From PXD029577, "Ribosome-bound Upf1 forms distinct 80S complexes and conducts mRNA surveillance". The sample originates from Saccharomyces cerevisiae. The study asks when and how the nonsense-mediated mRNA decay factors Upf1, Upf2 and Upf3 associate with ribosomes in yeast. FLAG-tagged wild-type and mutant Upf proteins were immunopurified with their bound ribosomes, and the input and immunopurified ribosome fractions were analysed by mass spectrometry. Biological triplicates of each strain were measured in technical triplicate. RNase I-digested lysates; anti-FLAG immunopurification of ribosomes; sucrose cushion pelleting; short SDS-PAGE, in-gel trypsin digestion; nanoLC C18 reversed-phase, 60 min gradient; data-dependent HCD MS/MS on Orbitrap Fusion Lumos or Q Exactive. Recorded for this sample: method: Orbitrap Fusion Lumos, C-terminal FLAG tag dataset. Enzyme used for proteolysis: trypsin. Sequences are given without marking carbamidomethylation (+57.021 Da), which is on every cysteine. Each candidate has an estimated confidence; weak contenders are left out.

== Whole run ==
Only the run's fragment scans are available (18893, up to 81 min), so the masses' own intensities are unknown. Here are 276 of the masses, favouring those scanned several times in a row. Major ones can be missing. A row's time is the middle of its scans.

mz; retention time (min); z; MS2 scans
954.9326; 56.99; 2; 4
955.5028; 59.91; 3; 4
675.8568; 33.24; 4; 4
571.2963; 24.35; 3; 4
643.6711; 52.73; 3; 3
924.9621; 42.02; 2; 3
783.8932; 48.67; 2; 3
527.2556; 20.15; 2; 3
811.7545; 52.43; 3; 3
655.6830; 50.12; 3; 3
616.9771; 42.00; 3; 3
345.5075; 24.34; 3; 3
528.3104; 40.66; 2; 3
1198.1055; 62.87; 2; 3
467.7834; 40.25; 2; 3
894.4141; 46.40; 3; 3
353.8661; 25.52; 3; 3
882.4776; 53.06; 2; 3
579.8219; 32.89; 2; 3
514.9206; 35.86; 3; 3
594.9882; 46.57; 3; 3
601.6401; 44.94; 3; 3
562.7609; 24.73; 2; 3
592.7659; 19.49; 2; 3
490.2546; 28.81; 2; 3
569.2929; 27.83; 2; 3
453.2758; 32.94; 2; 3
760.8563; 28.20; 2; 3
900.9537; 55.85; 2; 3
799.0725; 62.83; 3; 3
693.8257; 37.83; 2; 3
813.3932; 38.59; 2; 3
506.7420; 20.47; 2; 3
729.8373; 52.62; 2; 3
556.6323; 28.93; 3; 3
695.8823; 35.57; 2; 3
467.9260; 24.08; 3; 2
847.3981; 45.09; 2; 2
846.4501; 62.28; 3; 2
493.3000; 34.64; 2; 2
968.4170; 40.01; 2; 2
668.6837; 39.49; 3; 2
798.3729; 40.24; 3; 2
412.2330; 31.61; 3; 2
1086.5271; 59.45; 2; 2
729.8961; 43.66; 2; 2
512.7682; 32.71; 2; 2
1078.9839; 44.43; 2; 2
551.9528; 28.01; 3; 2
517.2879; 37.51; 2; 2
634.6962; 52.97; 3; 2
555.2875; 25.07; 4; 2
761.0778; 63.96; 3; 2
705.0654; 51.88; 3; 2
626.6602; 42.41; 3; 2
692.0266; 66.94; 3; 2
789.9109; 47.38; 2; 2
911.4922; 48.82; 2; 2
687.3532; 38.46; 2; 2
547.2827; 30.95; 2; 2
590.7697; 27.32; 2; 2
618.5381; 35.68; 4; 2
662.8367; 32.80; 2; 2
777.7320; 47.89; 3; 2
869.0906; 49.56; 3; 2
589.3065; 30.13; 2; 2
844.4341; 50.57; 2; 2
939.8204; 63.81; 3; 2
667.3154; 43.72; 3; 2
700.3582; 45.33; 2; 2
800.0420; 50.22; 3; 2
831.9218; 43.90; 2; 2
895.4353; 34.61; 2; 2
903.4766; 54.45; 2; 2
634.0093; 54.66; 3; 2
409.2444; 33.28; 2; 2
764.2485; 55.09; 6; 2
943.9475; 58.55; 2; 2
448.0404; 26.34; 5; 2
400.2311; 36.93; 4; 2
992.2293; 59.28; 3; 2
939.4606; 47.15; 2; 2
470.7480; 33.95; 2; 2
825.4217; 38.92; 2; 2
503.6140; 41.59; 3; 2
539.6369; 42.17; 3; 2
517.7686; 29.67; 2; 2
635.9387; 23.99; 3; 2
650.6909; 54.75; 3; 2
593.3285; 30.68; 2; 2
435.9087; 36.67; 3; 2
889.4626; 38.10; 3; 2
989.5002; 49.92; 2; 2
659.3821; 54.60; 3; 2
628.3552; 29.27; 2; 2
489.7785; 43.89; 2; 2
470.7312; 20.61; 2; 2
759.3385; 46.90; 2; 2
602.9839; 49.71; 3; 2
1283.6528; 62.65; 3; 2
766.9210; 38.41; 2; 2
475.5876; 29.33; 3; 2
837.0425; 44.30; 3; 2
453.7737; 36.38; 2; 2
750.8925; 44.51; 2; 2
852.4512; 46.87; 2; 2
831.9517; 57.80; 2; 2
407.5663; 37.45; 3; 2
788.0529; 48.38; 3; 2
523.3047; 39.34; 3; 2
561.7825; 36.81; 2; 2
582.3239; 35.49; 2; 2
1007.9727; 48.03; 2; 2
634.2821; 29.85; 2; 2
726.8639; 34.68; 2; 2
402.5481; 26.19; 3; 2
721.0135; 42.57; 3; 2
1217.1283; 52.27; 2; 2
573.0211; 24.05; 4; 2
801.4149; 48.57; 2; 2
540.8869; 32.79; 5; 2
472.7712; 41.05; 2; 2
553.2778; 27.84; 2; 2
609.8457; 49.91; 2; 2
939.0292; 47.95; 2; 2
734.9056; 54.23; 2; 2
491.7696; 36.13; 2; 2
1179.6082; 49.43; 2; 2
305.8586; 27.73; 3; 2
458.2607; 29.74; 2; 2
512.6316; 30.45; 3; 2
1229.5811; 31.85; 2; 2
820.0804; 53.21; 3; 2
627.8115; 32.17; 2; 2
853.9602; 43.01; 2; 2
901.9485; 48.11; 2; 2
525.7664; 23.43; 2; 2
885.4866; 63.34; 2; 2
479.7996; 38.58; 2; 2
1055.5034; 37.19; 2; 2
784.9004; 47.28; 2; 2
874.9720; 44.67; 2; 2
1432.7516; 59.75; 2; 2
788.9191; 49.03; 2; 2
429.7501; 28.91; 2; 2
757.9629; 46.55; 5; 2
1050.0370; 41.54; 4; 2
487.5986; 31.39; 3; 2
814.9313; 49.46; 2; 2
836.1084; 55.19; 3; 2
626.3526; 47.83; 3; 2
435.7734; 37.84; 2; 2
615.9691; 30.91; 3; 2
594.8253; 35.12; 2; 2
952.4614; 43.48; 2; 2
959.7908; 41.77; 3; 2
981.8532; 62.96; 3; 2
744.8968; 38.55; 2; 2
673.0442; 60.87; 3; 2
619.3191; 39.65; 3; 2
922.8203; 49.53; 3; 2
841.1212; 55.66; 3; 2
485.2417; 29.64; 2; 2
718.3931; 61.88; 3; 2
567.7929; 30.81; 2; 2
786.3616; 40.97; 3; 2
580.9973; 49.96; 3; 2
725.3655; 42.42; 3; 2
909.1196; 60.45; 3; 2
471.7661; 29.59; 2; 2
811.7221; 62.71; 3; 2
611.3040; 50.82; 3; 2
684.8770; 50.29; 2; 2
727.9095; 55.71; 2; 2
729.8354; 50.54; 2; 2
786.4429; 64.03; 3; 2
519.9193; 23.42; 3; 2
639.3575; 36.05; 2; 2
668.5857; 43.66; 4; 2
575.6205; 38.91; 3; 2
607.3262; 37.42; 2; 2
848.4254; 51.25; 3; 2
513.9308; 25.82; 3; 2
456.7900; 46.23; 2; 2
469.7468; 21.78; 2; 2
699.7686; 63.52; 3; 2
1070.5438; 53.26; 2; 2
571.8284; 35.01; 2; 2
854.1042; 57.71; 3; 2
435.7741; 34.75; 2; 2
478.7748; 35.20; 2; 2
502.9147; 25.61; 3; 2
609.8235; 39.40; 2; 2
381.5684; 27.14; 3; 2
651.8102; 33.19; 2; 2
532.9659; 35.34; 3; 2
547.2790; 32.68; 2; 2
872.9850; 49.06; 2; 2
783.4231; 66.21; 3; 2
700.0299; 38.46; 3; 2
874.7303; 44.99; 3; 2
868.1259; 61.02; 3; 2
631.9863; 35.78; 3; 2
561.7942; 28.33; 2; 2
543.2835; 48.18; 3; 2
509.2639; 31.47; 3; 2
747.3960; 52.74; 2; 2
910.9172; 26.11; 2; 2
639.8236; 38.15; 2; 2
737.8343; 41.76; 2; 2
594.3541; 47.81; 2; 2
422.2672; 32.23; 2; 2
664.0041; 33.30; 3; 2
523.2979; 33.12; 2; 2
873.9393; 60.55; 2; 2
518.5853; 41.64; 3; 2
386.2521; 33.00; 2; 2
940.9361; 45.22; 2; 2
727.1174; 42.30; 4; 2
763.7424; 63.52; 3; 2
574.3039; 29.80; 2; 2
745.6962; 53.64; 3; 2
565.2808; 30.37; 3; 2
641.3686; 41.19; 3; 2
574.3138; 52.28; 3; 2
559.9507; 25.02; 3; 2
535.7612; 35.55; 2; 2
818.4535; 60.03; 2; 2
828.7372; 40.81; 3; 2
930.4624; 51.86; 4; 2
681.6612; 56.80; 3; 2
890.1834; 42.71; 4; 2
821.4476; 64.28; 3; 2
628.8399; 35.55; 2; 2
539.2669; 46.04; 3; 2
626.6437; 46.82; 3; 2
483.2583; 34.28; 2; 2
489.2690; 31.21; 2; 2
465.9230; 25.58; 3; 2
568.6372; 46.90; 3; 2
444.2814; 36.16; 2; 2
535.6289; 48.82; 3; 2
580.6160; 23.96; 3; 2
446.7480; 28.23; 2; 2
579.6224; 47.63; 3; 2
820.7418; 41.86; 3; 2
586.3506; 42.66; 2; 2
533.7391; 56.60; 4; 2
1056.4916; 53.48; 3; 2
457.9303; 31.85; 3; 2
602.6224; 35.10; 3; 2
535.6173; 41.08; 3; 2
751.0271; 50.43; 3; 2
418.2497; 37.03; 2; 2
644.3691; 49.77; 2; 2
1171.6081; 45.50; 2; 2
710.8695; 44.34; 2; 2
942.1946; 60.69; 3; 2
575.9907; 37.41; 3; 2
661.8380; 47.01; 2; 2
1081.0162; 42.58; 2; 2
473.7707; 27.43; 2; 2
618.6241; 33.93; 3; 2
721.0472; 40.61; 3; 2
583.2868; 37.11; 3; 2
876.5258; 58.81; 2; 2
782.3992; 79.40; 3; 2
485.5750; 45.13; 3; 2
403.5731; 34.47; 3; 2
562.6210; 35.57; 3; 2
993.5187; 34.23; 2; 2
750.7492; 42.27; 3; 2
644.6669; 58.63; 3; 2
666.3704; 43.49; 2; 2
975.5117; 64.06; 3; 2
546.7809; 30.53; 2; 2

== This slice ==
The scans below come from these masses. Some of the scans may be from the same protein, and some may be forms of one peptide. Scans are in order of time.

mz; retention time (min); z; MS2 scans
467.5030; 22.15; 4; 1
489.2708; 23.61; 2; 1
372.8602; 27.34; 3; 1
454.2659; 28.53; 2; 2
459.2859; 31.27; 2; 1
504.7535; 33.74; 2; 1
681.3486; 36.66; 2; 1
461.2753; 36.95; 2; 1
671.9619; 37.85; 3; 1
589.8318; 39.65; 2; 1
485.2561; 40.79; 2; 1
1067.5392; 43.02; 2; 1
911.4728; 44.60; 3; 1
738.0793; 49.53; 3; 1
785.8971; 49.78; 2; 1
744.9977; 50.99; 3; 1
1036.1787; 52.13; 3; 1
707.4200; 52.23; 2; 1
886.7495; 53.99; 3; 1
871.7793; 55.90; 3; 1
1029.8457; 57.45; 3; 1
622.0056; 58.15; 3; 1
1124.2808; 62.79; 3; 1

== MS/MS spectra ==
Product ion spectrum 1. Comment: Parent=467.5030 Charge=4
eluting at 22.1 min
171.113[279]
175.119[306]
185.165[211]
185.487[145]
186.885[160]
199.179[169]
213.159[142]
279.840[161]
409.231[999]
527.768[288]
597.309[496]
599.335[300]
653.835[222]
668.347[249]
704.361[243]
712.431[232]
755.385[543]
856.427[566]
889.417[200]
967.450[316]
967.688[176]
Matched peaks:
y(1)+ +R	175.119
y(3)+ +PH	409.231
y(5)+ +ST	597.309
y(6)+ +A	668.347
y(7)+ +S	755.385
y(8)+ +T	856.427
y(10)++ +PT	527.768
b(5)+	599.335
b(6)+ +L	712.431
VL-CO internal	185.165
VL internal	213.159
Call: LKEEVLTPTTSASTPHR [0.99]

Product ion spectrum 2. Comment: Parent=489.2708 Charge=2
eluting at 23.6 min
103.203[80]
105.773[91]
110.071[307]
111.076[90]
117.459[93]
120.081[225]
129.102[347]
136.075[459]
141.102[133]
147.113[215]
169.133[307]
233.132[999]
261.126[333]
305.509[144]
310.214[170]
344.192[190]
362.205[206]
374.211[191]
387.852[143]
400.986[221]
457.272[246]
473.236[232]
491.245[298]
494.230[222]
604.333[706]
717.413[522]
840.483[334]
Matched peaks:
y(1)+ +K	147.113
y(3)+ +QS	362.205
y(4)+ +E	491.245
y(5)+ +I	604.333
y(6)+ +I	717.413
b(2)+ +M(+15.99)L	261.126
b(3)+ +I	374.211
y(1)-H2O+	129.102
y(3)-H2O+	344.192
y(4)-H2O+	473.236
b(3)-CH4SO+	310.214
a(2)+	233.132
parent-CH4SO++	457.272
Call: M(+15.99)LIIEQSK [0.99]

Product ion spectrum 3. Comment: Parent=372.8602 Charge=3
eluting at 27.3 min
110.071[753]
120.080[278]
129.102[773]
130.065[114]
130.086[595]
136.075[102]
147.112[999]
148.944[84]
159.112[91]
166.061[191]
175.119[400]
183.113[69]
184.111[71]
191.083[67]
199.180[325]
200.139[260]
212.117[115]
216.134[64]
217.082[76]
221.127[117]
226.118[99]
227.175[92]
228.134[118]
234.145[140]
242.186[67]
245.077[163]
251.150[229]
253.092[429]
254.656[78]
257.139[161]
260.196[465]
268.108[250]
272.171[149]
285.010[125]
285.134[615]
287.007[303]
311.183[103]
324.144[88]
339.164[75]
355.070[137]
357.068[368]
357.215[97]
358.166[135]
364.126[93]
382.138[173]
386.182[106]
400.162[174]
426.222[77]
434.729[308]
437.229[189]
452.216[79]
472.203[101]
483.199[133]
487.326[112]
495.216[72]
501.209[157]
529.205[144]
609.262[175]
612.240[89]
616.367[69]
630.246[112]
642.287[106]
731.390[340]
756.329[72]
Matched peaks:
y(1)+ +K	147.112
y(2)+ +L	260.196
y(4)+ +LN	487.326
y(5)+ +E	616.367
y(6)+ +D	731.390
y(7)++ +H	434.729
b(3)+ +TFH	386.182
b(4)+ +D	501.209
b(5)+ +E	630.246
y(1)-H2O+	129.102
y(1)-NH3+	130.086
y(2)-H2O+	242.186
y(3)-NH3+	357.215
b(4)-H2O+	483.199
b(5)-H2O+	612.240
a(2)+	221.127
HDE-H2O internal	364.126
HDE internal	382.138
FHD internal	400.162
DELN internal	472.203
HDEL internal	495.216
FHDE internal	529.205
immonium H	110.071
immonium F	120.080
Call: TFHDELNLK [0.99]

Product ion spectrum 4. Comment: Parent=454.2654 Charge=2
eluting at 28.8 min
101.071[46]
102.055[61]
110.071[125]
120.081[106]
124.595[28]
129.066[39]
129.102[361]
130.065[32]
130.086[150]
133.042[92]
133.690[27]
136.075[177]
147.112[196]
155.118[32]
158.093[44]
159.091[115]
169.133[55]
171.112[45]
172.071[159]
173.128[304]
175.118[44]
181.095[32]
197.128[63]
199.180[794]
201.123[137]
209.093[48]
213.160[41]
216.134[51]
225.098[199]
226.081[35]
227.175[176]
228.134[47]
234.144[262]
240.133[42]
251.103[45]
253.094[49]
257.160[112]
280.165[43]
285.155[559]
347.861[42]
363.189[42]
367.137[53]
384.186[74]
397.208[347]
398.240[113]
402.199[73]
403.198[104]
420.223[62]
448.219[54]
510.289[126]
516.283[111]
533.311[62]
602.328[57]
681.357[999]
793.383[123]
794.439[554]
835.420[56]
Matched peaks:
y(1)+ +K	147.112
y(2)+ +S	234.144
y(3)+ +Y	397.208
y(4)+ +L	510.289
y(6)+ +GN	681.357
y(7)+ +L	794.439
b(2)+ +IL	227.175
b(4)+ +GN	398.240
y(1)-H2O+	129.102
y(1)-NH3+	130.086
y(2)-H2O+	216.134
a(2)+	199.180
LG internal	171.112
GN internal	172.071
NL internal	228.134
YS internal	251.103
LGN internal	285.155
GNLY internal	448.219
immonium Y	136.075
Call: ILGNLYSK [0.99]

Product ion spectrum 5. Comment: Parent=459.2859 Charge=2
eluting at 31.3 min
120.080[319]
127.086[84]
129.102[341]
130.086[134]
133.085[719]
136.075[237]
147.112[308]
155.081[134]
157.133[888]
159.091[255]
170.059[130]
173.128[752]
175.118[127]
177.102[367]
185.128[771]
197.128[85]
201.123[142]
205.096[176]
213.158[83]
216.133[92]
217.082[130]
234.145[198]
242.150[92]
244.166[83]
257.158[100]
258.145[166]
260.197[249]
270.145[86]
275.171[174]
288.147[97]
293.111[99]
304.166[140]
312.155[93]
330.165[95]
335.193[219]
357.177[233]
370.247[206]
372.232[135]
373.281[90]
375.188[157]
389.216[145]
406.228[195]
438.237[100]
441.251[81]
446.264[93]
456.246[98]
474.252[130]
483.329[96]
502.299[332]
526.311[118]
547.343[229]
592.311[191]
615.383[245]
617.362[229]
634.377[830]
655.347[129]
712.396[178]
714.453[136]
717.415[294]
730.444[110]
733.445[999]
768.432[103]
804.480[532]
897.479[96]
Matched peaks:
y(1)+ +K	147.112
y(2)+ +I	260.197
y(3)+ +L	373.281
y(5)+ +SS	547.343
y(6)+ +S	634.377
y(7)+ +V	733.445
y(8)+ +A	804.480
b(2)+ +LA	185.128
y(1)-H2O+	129.102
y(1)-NH3+	130.086
a(2)+	157.133
AVS internal	258.145
SSSL internal	375.188
Call: LAVSSSLIK [0.99]

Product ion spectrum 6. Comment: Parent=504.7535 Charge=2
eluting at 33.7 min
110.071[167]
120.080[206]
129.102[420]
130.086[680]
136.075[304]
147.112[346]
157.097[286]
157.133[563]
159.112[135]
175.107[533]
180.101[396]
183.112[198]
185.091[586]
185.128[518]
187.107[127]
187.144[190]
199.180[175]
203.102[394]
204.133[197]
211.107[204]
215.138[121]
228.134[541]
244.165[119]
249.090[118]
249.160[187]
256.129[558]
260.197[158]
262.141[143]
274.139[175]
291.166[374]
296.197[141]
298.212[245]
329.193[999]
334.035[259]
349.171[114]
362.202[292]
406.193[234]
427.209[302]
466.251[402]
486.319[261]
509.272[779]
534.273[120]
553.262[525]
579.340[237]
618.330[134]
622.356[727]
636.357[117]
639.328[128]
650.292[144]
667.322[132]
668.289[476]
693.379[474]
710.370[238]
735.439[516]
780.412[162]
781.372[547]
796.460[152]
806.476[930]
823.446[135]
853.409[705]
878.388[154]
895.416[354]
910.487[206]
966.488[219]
Matched peaks:
y(1)+ +K	147.112
y(2)+ +D	262.141
y(3)+ +S	349.171
y(4)+ +G	406.193
y(5)+ +F	553.262
y(6)+ +D	668.289
y(7)+ +I	781.372
y(8)+ +N	895.416
b(2)+ +LN	228.134
y(1)-H2O+	129.102
y(1)-NH3+	130.086
y(8)-NH3+	878.388
b(2)-NH3+	211.107
immonium F	120.080
Call: LNIDFGSDK [0.99]
Probable co-eluting peptide: TTALIFASGK [z=2] - b(2)+ 203.102, y(2)+ 204.133, b(3)+ 274.139, y(3)+ 291.166, y(4)+ 362.202, y(5)+ 509.272, y(6)+ 622.356, y(7)+ 735.439, y(8)+ 806.476

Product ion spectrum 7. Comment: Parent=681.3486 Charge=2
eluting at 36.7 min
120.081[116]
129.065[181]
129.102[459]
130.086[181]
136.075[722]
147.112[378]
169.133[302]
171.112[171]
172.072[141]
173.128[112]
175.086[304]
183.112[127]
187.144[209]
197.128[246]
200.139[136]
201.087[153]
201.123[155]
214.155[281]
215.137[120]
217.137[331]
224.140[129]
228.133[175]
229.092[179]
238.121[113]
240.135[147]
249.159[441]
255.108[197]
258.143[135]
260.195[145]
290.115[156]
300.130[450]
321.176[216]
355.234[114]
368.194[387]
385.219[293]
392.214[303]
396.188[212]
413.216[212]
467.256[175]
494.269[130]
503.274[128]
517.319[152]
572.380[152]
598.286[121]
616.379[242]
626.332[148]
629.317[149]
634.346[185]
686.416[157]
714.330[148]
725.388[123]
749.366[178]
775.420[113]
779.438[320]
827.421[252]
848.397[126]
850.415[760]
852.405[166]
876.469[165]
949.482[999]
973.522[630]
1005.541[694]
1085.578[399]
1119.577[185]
Matched peaks:
y(1)+ +K	147.112
y(3)+ +SS	321.176
y(4)+ +A	392.214
y(6)+ +IE	634.346
y(7)+ +D	749.366
y(8)+ +T	850.415
y(9)+ +V	949.482
b(2)+ +AG	129.065
b(4)+ +GN	300.130
b(5)+ +I	413.216
y(1)-H2O+	129.102
y(1)-NH3+	130.086
b(5)-NH3+	396.188
b(6)-H2O+	494.269
a(5)+	385.219
GGN internal	229.092
Call: AGGNIVTDIEASSK [0.99]

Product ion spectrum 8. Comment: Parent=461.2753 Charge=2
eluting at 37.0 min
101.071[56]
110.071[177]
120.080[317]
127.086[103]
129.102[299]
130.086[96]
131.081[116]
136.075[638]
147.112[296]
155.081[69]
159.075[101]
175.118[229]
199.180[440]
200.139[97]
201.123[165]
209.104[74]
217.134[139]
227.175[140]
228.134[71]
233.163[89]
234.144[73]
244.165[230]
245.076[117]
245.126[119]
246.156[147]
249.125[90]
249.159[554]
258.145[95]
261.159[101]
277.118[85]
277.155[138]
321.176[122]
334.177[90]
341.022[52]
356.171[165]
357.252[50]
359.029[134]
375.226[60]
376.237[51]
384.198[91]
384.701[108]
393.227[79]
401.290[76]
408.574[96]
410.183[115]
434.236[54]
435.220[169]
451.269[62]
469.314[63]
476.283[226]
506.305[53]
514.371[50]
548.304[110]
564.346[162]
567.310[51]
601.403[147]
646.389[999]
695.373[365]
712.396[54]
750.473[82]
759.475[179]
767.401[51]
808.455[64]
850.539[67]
Matched peaks:
y(1)+ +K	147.112
y(2)+ +S	234.144
y(3)+ +S	321.176
y(4)+ +N	435.220
y(5)+ +I	548.304
y(6)+ +F	695.373
y(7)+ +L	808.455
b(2)+ +LL	227.175
y(1)-H2O+	129.102
y(1)-NH3+	130.086
b(4)-H2O+	469.314
a(2)+	199.180
immonium F	120.080
Call: LLFINSSK [0.99]

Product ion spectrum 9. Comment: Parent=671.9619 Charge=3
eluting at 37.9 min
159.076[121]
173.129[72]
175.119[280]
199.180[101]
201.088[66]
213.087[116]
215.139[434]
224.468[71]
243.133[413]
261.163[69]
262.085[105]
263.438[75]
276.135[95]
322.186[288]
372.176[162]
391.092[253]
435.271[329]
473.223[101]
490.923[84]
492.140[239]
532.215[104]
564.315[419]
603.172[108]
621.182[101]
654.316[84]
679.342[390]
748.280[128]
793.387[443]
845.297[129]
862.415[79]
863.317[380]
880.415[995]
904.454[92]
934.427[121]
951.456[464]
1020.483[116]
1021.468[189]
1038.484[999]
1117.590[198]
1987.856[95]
Matched peaks:
y(1)+ +R	175.119
y(2)+ +F	322.186
y(3)+ +L	435.271
y(4)+ +E	564.315
y(5)+ +D	679.342
y(6)+ +N	793.387
y(7)+ +S	880.415
y(8)+ +A	951.456
y(9)+ +S	1038.484
b(2)+ +LE	243.133
b(3)+ +E	372.176
b(4)+ +T	473.223
b(6)+ +CD	748.280
b(7)+ +D	863.317
y(7)-H2O+	862.415
y(8)-NH3+	934.427
y(9)-H2O+	1020.483
y(9)-NH3+	1021.468
b(7)-H2O+	845.297
a(2)+	215.139
SA internal	159.076
TC internal	262.085
CDD internal	391.092
TCDD internal	492.140
Call: LEETCDDISASNDELFR [0.99]

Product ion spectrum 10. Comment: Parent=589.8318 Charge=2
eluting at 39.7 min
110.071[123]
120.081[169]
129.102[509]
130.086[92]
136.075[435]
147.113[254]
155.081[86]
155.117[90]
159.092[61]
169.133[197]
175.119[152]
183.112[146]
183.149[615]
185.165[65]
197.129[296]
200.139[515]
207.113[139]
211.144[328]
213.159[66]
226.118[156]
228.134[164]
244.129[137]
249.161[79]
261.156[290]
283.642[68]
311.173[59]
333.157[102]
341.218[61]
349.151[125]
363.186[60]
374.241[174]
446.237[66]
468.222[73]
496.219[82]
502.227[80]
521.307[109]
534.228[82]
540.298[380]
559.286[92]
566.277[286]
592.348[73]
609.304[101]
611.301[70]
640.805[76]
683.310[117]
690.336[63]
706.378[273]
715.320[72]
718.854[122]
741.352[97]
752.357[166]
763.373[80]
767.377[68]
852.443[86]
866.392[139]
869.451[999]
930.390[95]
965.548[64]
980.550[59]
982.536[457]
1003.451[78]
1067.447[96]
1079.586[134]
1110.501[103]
Matched peaks:
y(1)+ +K	147.113
y(2)+ +N	261.156
y(3)+ +I	374.241
y(4)+ +F	521.307
y(5)+ +A	592.348
y(6)+ +N	706.378
y(7)+ +Y	869.451
y(8)+ +I	982.536
y(9)+ +P	1079.586
y(9)++	540.298
b(2)+ +VP	197.129
y(1)-H2O+	129.102
y(1)-NH3+	130.086
y(2)-NH3+	244.129
a(2)+	169.133
PI-CO internal	183.149
IN-CO internal	200.139
PI internal	211.144
IN internal	228.134
NAF internal	333.157
YNA internal	349.151
NAFI internal	446.237
YNAF internal	496.219
PIYNA internal	559.286
immonium F	120.081
immonium Y	136.075
Call: VPIYNAFINK [0.99]

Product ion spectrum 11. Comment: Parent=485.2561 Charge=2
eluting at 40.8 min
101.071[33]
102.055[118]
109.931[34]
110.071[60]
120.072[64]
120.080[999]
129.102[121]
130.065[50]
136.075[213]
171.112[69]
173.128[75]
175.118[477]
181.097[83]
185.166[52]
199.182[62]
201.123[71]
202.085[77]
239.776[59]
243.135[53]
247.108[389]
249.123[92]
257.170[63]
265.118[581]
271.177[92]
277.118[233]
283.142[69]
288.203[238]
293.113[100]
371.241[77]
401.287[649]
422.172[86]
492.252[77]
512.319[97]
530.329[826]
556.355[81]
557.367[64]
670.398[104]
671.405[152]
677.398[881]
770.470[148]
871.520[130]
Matched peaks:
y(1)+ +R	175.118
y(2)+ +I	288.203
y(3)+ +L	401.287
y(4)+ +E	530.329
y(5)+ +F	677.398
b(2)+ +EY	293.113
y(2)-NH3+	271.177
y(4)-H2O+	512.319
b(3)-H2O+	422.172
a(1)+	102.055
a(2)+	265.118
EL internal	243.135
FE-CO internal	249.123
FE internal	277.118
immonium F	120.080
immonium Y	136.075
Call: EYFELIR [0.99]

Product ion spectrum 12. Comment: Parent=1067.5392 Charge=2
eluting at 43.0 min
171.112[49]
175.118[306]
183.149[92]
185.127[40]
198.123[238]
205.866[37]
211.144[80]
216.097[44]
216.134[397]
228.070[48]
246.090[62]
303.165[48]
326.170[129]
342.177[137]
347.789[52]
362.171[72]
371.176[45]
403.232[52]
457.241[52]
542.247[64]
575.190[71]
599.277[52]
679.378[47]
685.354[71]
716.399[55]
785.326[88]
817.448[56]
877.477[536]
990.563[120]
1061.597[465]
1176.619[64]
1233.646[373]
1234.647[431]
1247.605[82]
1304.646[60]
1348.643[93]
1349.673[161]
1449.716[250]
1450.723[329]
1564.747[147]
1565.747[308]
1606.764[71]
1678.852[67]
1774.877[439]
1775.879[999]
Matched peaks:
y(1)+ +R	175.118
y(3)+ +LD	403.232
y(5)+ +YL	679.378
y(7)+ +PT	877.477
y(8)+ +L	990.563
y(9)+ +A	1061.597
y(10)+ +D	1176.619
y(11)+ +G	1233.646
y(13)+ +TD	1449.716
y(14)+ +D	1564.747
y(16)+ +PL	1774.877
b(5)+	457.241
b(7)+ +LD	685.354
b(4)-H2O+	342.177
PL-CO internal	183.149
AL internal	185.127
SK-H2O internal	198.123
PL internal	211.144
SK internal	216.134
SSK internal	303.165
PLD internal	326.170
PTY internal	362.171
PLDTD internal	542.247
y(11)+ isotope	1234.647
y(13)+ isotope	1450.723
Call: GSSKPLDTDGDALPTYLLDR [0.99]

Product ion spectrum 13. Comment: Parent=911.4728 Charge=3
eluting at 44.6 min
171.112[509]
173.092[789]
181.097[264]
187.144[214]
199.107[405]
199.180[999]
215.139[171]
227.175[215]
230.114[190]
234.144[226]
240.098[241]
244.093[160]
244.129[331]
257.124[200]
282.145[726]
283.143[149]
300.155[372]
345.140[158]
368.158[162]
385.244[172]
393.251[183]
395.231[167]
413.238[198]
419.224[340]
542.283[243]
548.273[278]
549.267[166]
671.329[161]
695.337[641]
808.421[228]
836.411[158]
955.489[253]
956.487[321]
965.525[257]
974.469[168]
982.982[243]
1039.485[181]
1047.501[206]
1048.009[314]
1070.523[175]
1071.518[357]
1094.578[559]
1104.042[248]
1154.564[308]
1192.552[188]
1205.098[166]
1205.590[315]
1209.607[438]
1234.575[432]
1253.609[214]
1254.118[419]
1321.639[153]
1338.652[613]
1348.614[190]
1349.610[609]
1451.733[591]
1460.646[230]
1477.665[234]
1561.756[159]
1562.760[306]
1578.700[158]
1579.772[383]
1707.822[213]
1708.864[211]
Matched peaks:
y(3)+ +FVK	393.251
y(8)+	965.525
y(9)+ +E	1094.578
y(10)+ +D	1209.607
y(11)+ +E	1338.652
y(12)+ +L	1451.733
y(13)+ +Q	1579.772
y(16)++ +EQQ	982.982
y(17)++ +E	1047.501
y(18)++ +L	1104.042
y(19)++ +T	1154.564
y(20)++ +T	1205.098
y(21)++ +P	1253.609
b(2)+ +II	227.175
y(11)-NH3+	1321.639
y(13)-NH3+	1562.760
y(16)-NH3++	974.469
a(2)+	199.180
PTT-H2O internal	282.145
PTT internal	300.155
IPTT internal	413.238
PTTLE internal	542.283
y(17)++ isotope	1048.009
y(20)++ isotope	1205.590
y(21)++ isotope	1254.118
Call: IIPTTLEEQQQLEDESSRLEFVK [0.99]
Probable co-eluting peptide: TAATQDYDFIFENASK [z=2] - b(2)+ 173.092, y(2)+ 234.144, b(3)+ 244.129, y(4)+ 419.224, y(6)+ 695.337, y(7)+ 808.421, y(8)+ 955.489

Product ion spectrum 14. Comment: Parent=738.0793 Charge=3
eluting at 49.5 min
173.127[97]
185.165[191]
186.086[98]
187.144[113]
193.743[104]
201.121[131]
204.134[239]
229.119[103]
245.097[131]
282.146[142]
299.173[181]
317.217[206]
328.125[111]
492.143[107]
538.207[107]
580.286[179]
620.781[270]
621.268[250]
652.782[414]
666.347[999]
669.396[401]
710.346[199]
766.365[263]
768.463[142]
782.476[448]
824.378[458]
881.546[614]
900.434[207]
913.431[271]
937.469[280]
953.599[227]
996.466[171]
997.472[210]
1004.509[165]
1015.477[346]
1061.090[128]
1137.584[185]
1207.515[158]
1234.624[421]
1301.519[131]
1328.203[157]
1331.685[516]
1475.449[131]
Matched peaks:
y(2)+ +GK	204.134
y(3)+ +L	317.217
y(6)+ +YDD	710.346
y(7)+ +N	824.378
y(8)+ +L	937.469
y(10)+ +SL	1137.584
y(11)+ +P	1234.624
y(12)+ +P	1331.685
y(12)++	666.347
b(6)+	669.396
b(7)+ +L	782.476
b(8)+ +V	881.546
SL-CO internal	173.127
GQ internal	186.086
SL internal	201.121
DL internal	229.119
PPS internal	282.146
LGQ internal	299.173
Call: IKELGQLVPPSLLNYDDLGK [0.99]

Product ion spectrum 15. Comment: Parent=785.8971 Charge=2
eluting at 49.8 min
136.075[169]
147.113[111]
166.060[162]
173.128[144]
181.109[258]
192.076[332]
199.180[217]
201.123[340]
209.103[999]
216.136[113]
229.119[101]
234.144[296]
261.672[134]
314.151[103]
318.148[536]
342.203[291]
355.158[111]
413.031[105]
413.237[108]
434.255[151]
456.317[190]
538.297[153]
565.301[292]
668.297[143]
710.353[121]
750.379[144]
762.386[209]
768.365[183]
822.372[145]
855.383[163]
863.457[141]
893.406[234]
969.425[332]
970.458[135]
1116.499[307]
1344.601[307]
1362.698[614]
Matched peaks:
y(4)+	538.297
y(7)+ +SDD	855.383
y(8)+ +N	969.425
y(9)+ +F	1116.499
y(11)+ +DI	1344.601
b(3)+ +LID	342.203
a(2)+	199.180
immonium Y	136.075
Call: LIDIFNSDDYSLR [0.90]

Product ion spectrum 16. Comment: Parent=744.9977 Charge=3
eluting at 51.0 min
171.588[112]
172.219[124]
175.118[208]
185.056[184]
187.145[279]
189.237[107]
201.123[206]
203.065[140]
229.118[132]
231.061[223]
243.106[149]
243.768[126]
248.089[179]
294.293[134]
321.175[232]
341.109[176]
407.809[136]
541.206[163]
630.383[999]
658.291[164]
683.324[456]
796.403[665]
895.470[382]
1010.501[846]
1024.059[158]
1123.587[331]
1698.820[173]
Matched peaks:
y(1)+ +R	175.118
y(5)+	683.324
y(6)+ +I	796.403
y(7)+ +V	895.470
y(8)+ +D	1010.501
y(9)+ +I	1123.587
b(2)+ +DD	231.061
b(3)-H2O+	341.109
a(2)+	203.065
ID-CO internal	201.123
ID internal	229.118
Call: DDQCTIDDFIDVINEQHR [0.90]

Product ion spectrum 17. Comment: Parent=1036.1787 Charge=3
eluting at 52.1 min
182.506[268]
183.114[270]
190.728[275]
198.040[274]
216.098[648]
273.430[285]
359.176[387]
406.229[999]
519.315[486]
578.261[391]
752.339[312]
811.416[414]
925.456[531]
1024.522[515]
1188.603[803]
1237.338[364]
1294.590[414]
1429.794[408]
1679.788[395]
Matched peaks:
y(4)+	406.229
y(5)+ +I	519.315
y(7)+ +YE	811.416
y(8)+ +N	925.456
y(9)+ +V	1024.522
b(2)+ +SQ	216.098
b(5)+ +TNF	578.261
b(22)++	1294.590
Call: SQTNFKEEITDASLNLQYVNYEISTAK [0.90]

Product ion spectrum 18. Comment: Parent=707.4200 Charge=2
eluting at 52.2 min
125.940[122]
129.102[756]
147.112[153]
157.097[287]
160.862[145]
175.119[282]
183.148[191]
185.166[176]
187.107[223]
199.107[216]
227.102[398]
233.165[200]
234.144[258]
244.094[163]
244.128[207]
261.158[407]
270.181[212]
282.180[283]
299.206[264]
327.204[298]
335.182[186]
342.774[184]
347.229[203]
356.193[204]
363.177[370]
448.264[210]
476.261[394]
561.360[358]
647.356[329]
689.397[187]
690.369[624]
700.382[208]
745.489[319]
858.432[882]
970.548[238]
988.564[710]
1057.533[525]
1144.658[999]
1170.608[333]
Matched peaks:
y(1)+ +K	147.112
y(2)+ +S	234.144
y(3)+ +L	347.229
y(5)+ +TL	561.360
y(7)+ +AL	745.489
y(9)+ +NE	988.564
y(11)+ +GV	1144.658
b(2)+ +GV	157.097
b(3)+ +I	270.181
b(4)+ +G	327.204
y(9)-H2O+	970.548
a(2)+	129.102
a(4)+	299.206
Call: GVIGVNEALTLLSK [0.99]

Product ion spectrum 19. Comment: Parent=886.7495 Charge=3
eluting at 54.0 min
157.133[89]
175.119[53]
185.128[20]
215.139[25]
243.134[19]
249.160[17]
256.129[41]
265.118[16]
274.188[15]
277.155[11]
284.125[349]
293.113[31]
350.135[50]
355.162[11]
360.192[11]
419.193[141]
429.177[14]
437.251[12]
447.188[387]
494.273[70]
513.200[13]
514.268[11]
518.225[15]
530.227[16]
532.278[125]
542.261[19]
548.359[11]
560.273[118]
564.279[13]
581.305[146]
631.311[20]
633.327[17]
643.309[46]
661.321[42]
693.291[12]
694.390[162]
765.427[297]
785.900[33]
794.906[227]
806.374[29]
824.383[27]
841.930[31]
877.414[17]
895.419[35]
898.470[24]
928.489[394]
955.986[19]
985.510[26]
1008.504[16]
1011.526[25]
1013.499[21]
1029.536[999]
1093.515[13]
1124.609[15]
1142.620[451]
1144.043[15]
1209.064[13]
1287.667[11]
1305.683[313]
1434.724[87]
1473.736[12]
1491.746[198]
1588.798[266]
Matched peaks:
y(1)+ +R	175.119
y(4)+ +FLL	548.359
y(14)++	841.930
y(15)++ +I	898.470
y(16)++ +D	955.986
y(17)++ +D	1013.499
y(18)++ +C	1093.515
y(19)++ +T	1144.043
b(2)+ +LE	243.134
a(2)+	215.139
Call: LEETCDDISASNDELFRDFLLR [0.90]

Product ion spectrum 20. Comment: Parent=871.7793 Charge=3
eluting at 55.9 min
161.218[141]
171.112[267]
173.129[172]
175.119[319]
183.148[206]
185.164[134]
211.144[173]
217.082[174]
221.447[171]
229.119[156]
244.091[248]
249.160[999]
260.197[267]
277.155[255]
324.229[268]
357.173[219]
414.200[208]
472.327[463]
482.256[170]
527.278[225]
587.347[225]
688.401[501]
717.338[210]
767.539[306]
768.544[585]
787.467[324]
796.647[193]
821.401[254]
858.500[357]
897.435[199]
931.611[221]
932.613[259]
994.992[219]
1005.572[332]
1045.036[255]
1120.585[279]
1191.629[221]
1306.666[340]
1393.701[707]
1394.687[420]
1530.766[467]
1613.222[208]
Matched peaks:
y(1)+ +R	175.119
y(4)+ +LLA	472.327
y(5)+ +D	587.347
y(6)+ +T	688.401
y(7)+ +V	787.467
y(8)+ +A	858.500
y(9)+ +F	1005.572
y(10)+ +D	1120.585
y(11)+ +A	1191.629
y(12)+ +D	1306.666
y(13)+ +S	1393.701
y(14)+ +H	1530.766
b(2)+ +AV	171.112
b(4)+ +EN	414.200
b(5)+ +L	527.278
y(15)-NH3++	821.401
ES internal	217.082
VE internal	229.119
EN internal	244.091
Call: AVENLVESIQHSDADFAVTDLLAR [0.99]

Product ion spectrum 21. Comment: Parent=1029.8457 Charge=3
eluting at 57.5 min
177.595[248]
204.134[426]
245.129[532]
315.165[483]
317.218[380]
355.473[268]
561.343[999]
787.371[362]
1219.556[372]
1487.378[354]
Matched peaks:
y(2)+ +GK	204.134
y(3)+ +I	317.218
y(5)+ +PF	561.343
b(3)+ +ISN	315.165
PF internal	245.129
Call: ISNIGVDCLGYGSNDMKELFVVDPFIGK [0.60]

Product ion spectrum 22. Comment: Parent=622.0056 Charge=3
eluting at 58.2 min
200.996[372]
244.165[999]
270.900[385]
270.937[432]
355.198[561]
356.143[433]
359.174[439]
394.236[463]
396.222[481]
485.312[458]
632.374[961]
Matched peaks:
y(2)+ +PK	244.165
y(4)+ +IQ	485.312
y(5)+ +F	632.374
b(3)+ +MLN	359.174
y(3)-NH3+	355.198
Call: MLNLLNYQELFIQPK [0.90]

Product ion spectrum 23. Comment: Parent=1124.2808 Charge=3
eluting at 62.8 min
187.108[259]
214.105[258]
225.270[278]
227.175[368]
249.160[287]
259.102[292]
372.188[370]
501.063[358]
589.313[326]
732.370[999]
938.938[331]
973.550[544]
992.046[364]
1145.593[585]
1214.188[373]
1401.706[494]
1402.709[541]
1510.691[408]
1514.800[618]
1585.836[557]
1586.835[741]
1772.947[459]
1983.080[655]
Matched peaks:
y(6)+	732.370
y(8)+ +IK	973.550
y(10)+ +GD	1145.593
y(12)+ +QQ	1401.706
y(13)+ +I	1514.800
y(14)+ +A	1585.836
b(2)+ +LI	227.175
NSG internal	259.102
INSG internal	372.188
y(12)+ isotope	1402.709
y(14)+ isotope	1586.835
Call: LINSGLYSVLLESPLSVAIQQGDIKPEFSPR [0.60]

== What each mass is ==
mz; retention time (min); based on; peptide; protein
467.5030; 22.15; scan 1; LKEEVLTPTTSASTPHR; VNX1
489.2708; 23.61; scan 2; M(+15.99)LIIEQSK; CCT5
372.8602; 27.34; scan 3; TFHDELNLK; NUP188
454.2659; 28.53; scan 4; ILGNLYSK; NUP188
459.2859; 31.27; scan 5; LAVSSSLIK; NUP188
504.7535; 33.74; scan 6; LNIDFGSDK; NUP188
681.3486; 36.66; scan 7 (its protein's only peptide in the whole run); AGGNIVTDIEASSK; KRE28 (rests on one peptide)
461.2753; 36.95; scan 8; LLFINSSK; NUP188
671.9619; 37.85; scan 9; LEETCDDISASNDELFR; CCT5
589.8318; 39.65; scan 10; VPIYNAFINK; UTP5
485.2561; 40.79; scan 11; EYFELIR; PET127 (or a close relative)
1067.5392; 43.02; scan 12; GSSKPLDTDGDALPTYLLDR; NSA2
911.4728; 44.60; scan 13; IIPTTLEEQQQLEDESSRLEFVK; NUP188
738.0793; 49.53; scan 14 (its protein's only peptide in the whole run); IKELGQLVPPSLLNYDDLGK; RTG3 (rests on one peptide)
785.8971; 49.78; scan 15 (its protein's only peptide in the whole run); LIDIFNSDDYSLR; MEC1 (rests on one peptide)
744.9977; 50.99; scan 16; DDQCTIDDFIDVINEQHR; RBG2
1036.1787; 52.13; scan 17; SQTNFKEEITDASLNLQYVNYEISTAK; NUP188
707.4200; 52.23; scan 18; GVIGVNEALTLLSK; HIR3
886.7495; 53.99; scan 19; LEETCDDISASNDELFRDFLLR; CCT5
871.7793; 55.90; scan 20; AVENLVESIQHSDADFAVTDLLAR; HIR3
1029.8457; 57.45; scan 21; ISNIGVDCLGYGSNDMKELFVVDPFIGK (uncertain); CCT5, if the peptide is right
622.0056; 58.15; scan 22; MLNLLNYQELFIQPK; NUP188
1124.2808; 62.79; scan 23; LINSGLYSVLLESPLSVAIQQGDIKPEFSPR (uncertain); NUP188, if the peptide is right

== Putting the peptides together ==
- Scans 2, 9 and 19: 3 peptides of T-complex protein 1 subunit epsilon (CCT5, P40413). These scans cover residues 161-182 and 392-399 of its 562 residues. Scan 21 may belong here too.
- Scans 3, 4, 5, 6, 8, 13, 17 and 22: 8 peptides of Nucleoporin NUP188 (NUP188, P52593). These scans cover residues 839-846, 876-883, 1121-1129, 1179-1205, 1236-1244, 1541-1549, 1560-1574 and 1616-1638 of its 1655 residues. Scan 23 may belong here too.
- Scans 18 and 20: 2 peptides of Histone transcription regulator 3 (HIR3, P47171). These scans cover residues 115-138 and 1341-1354 of its 1648 residues.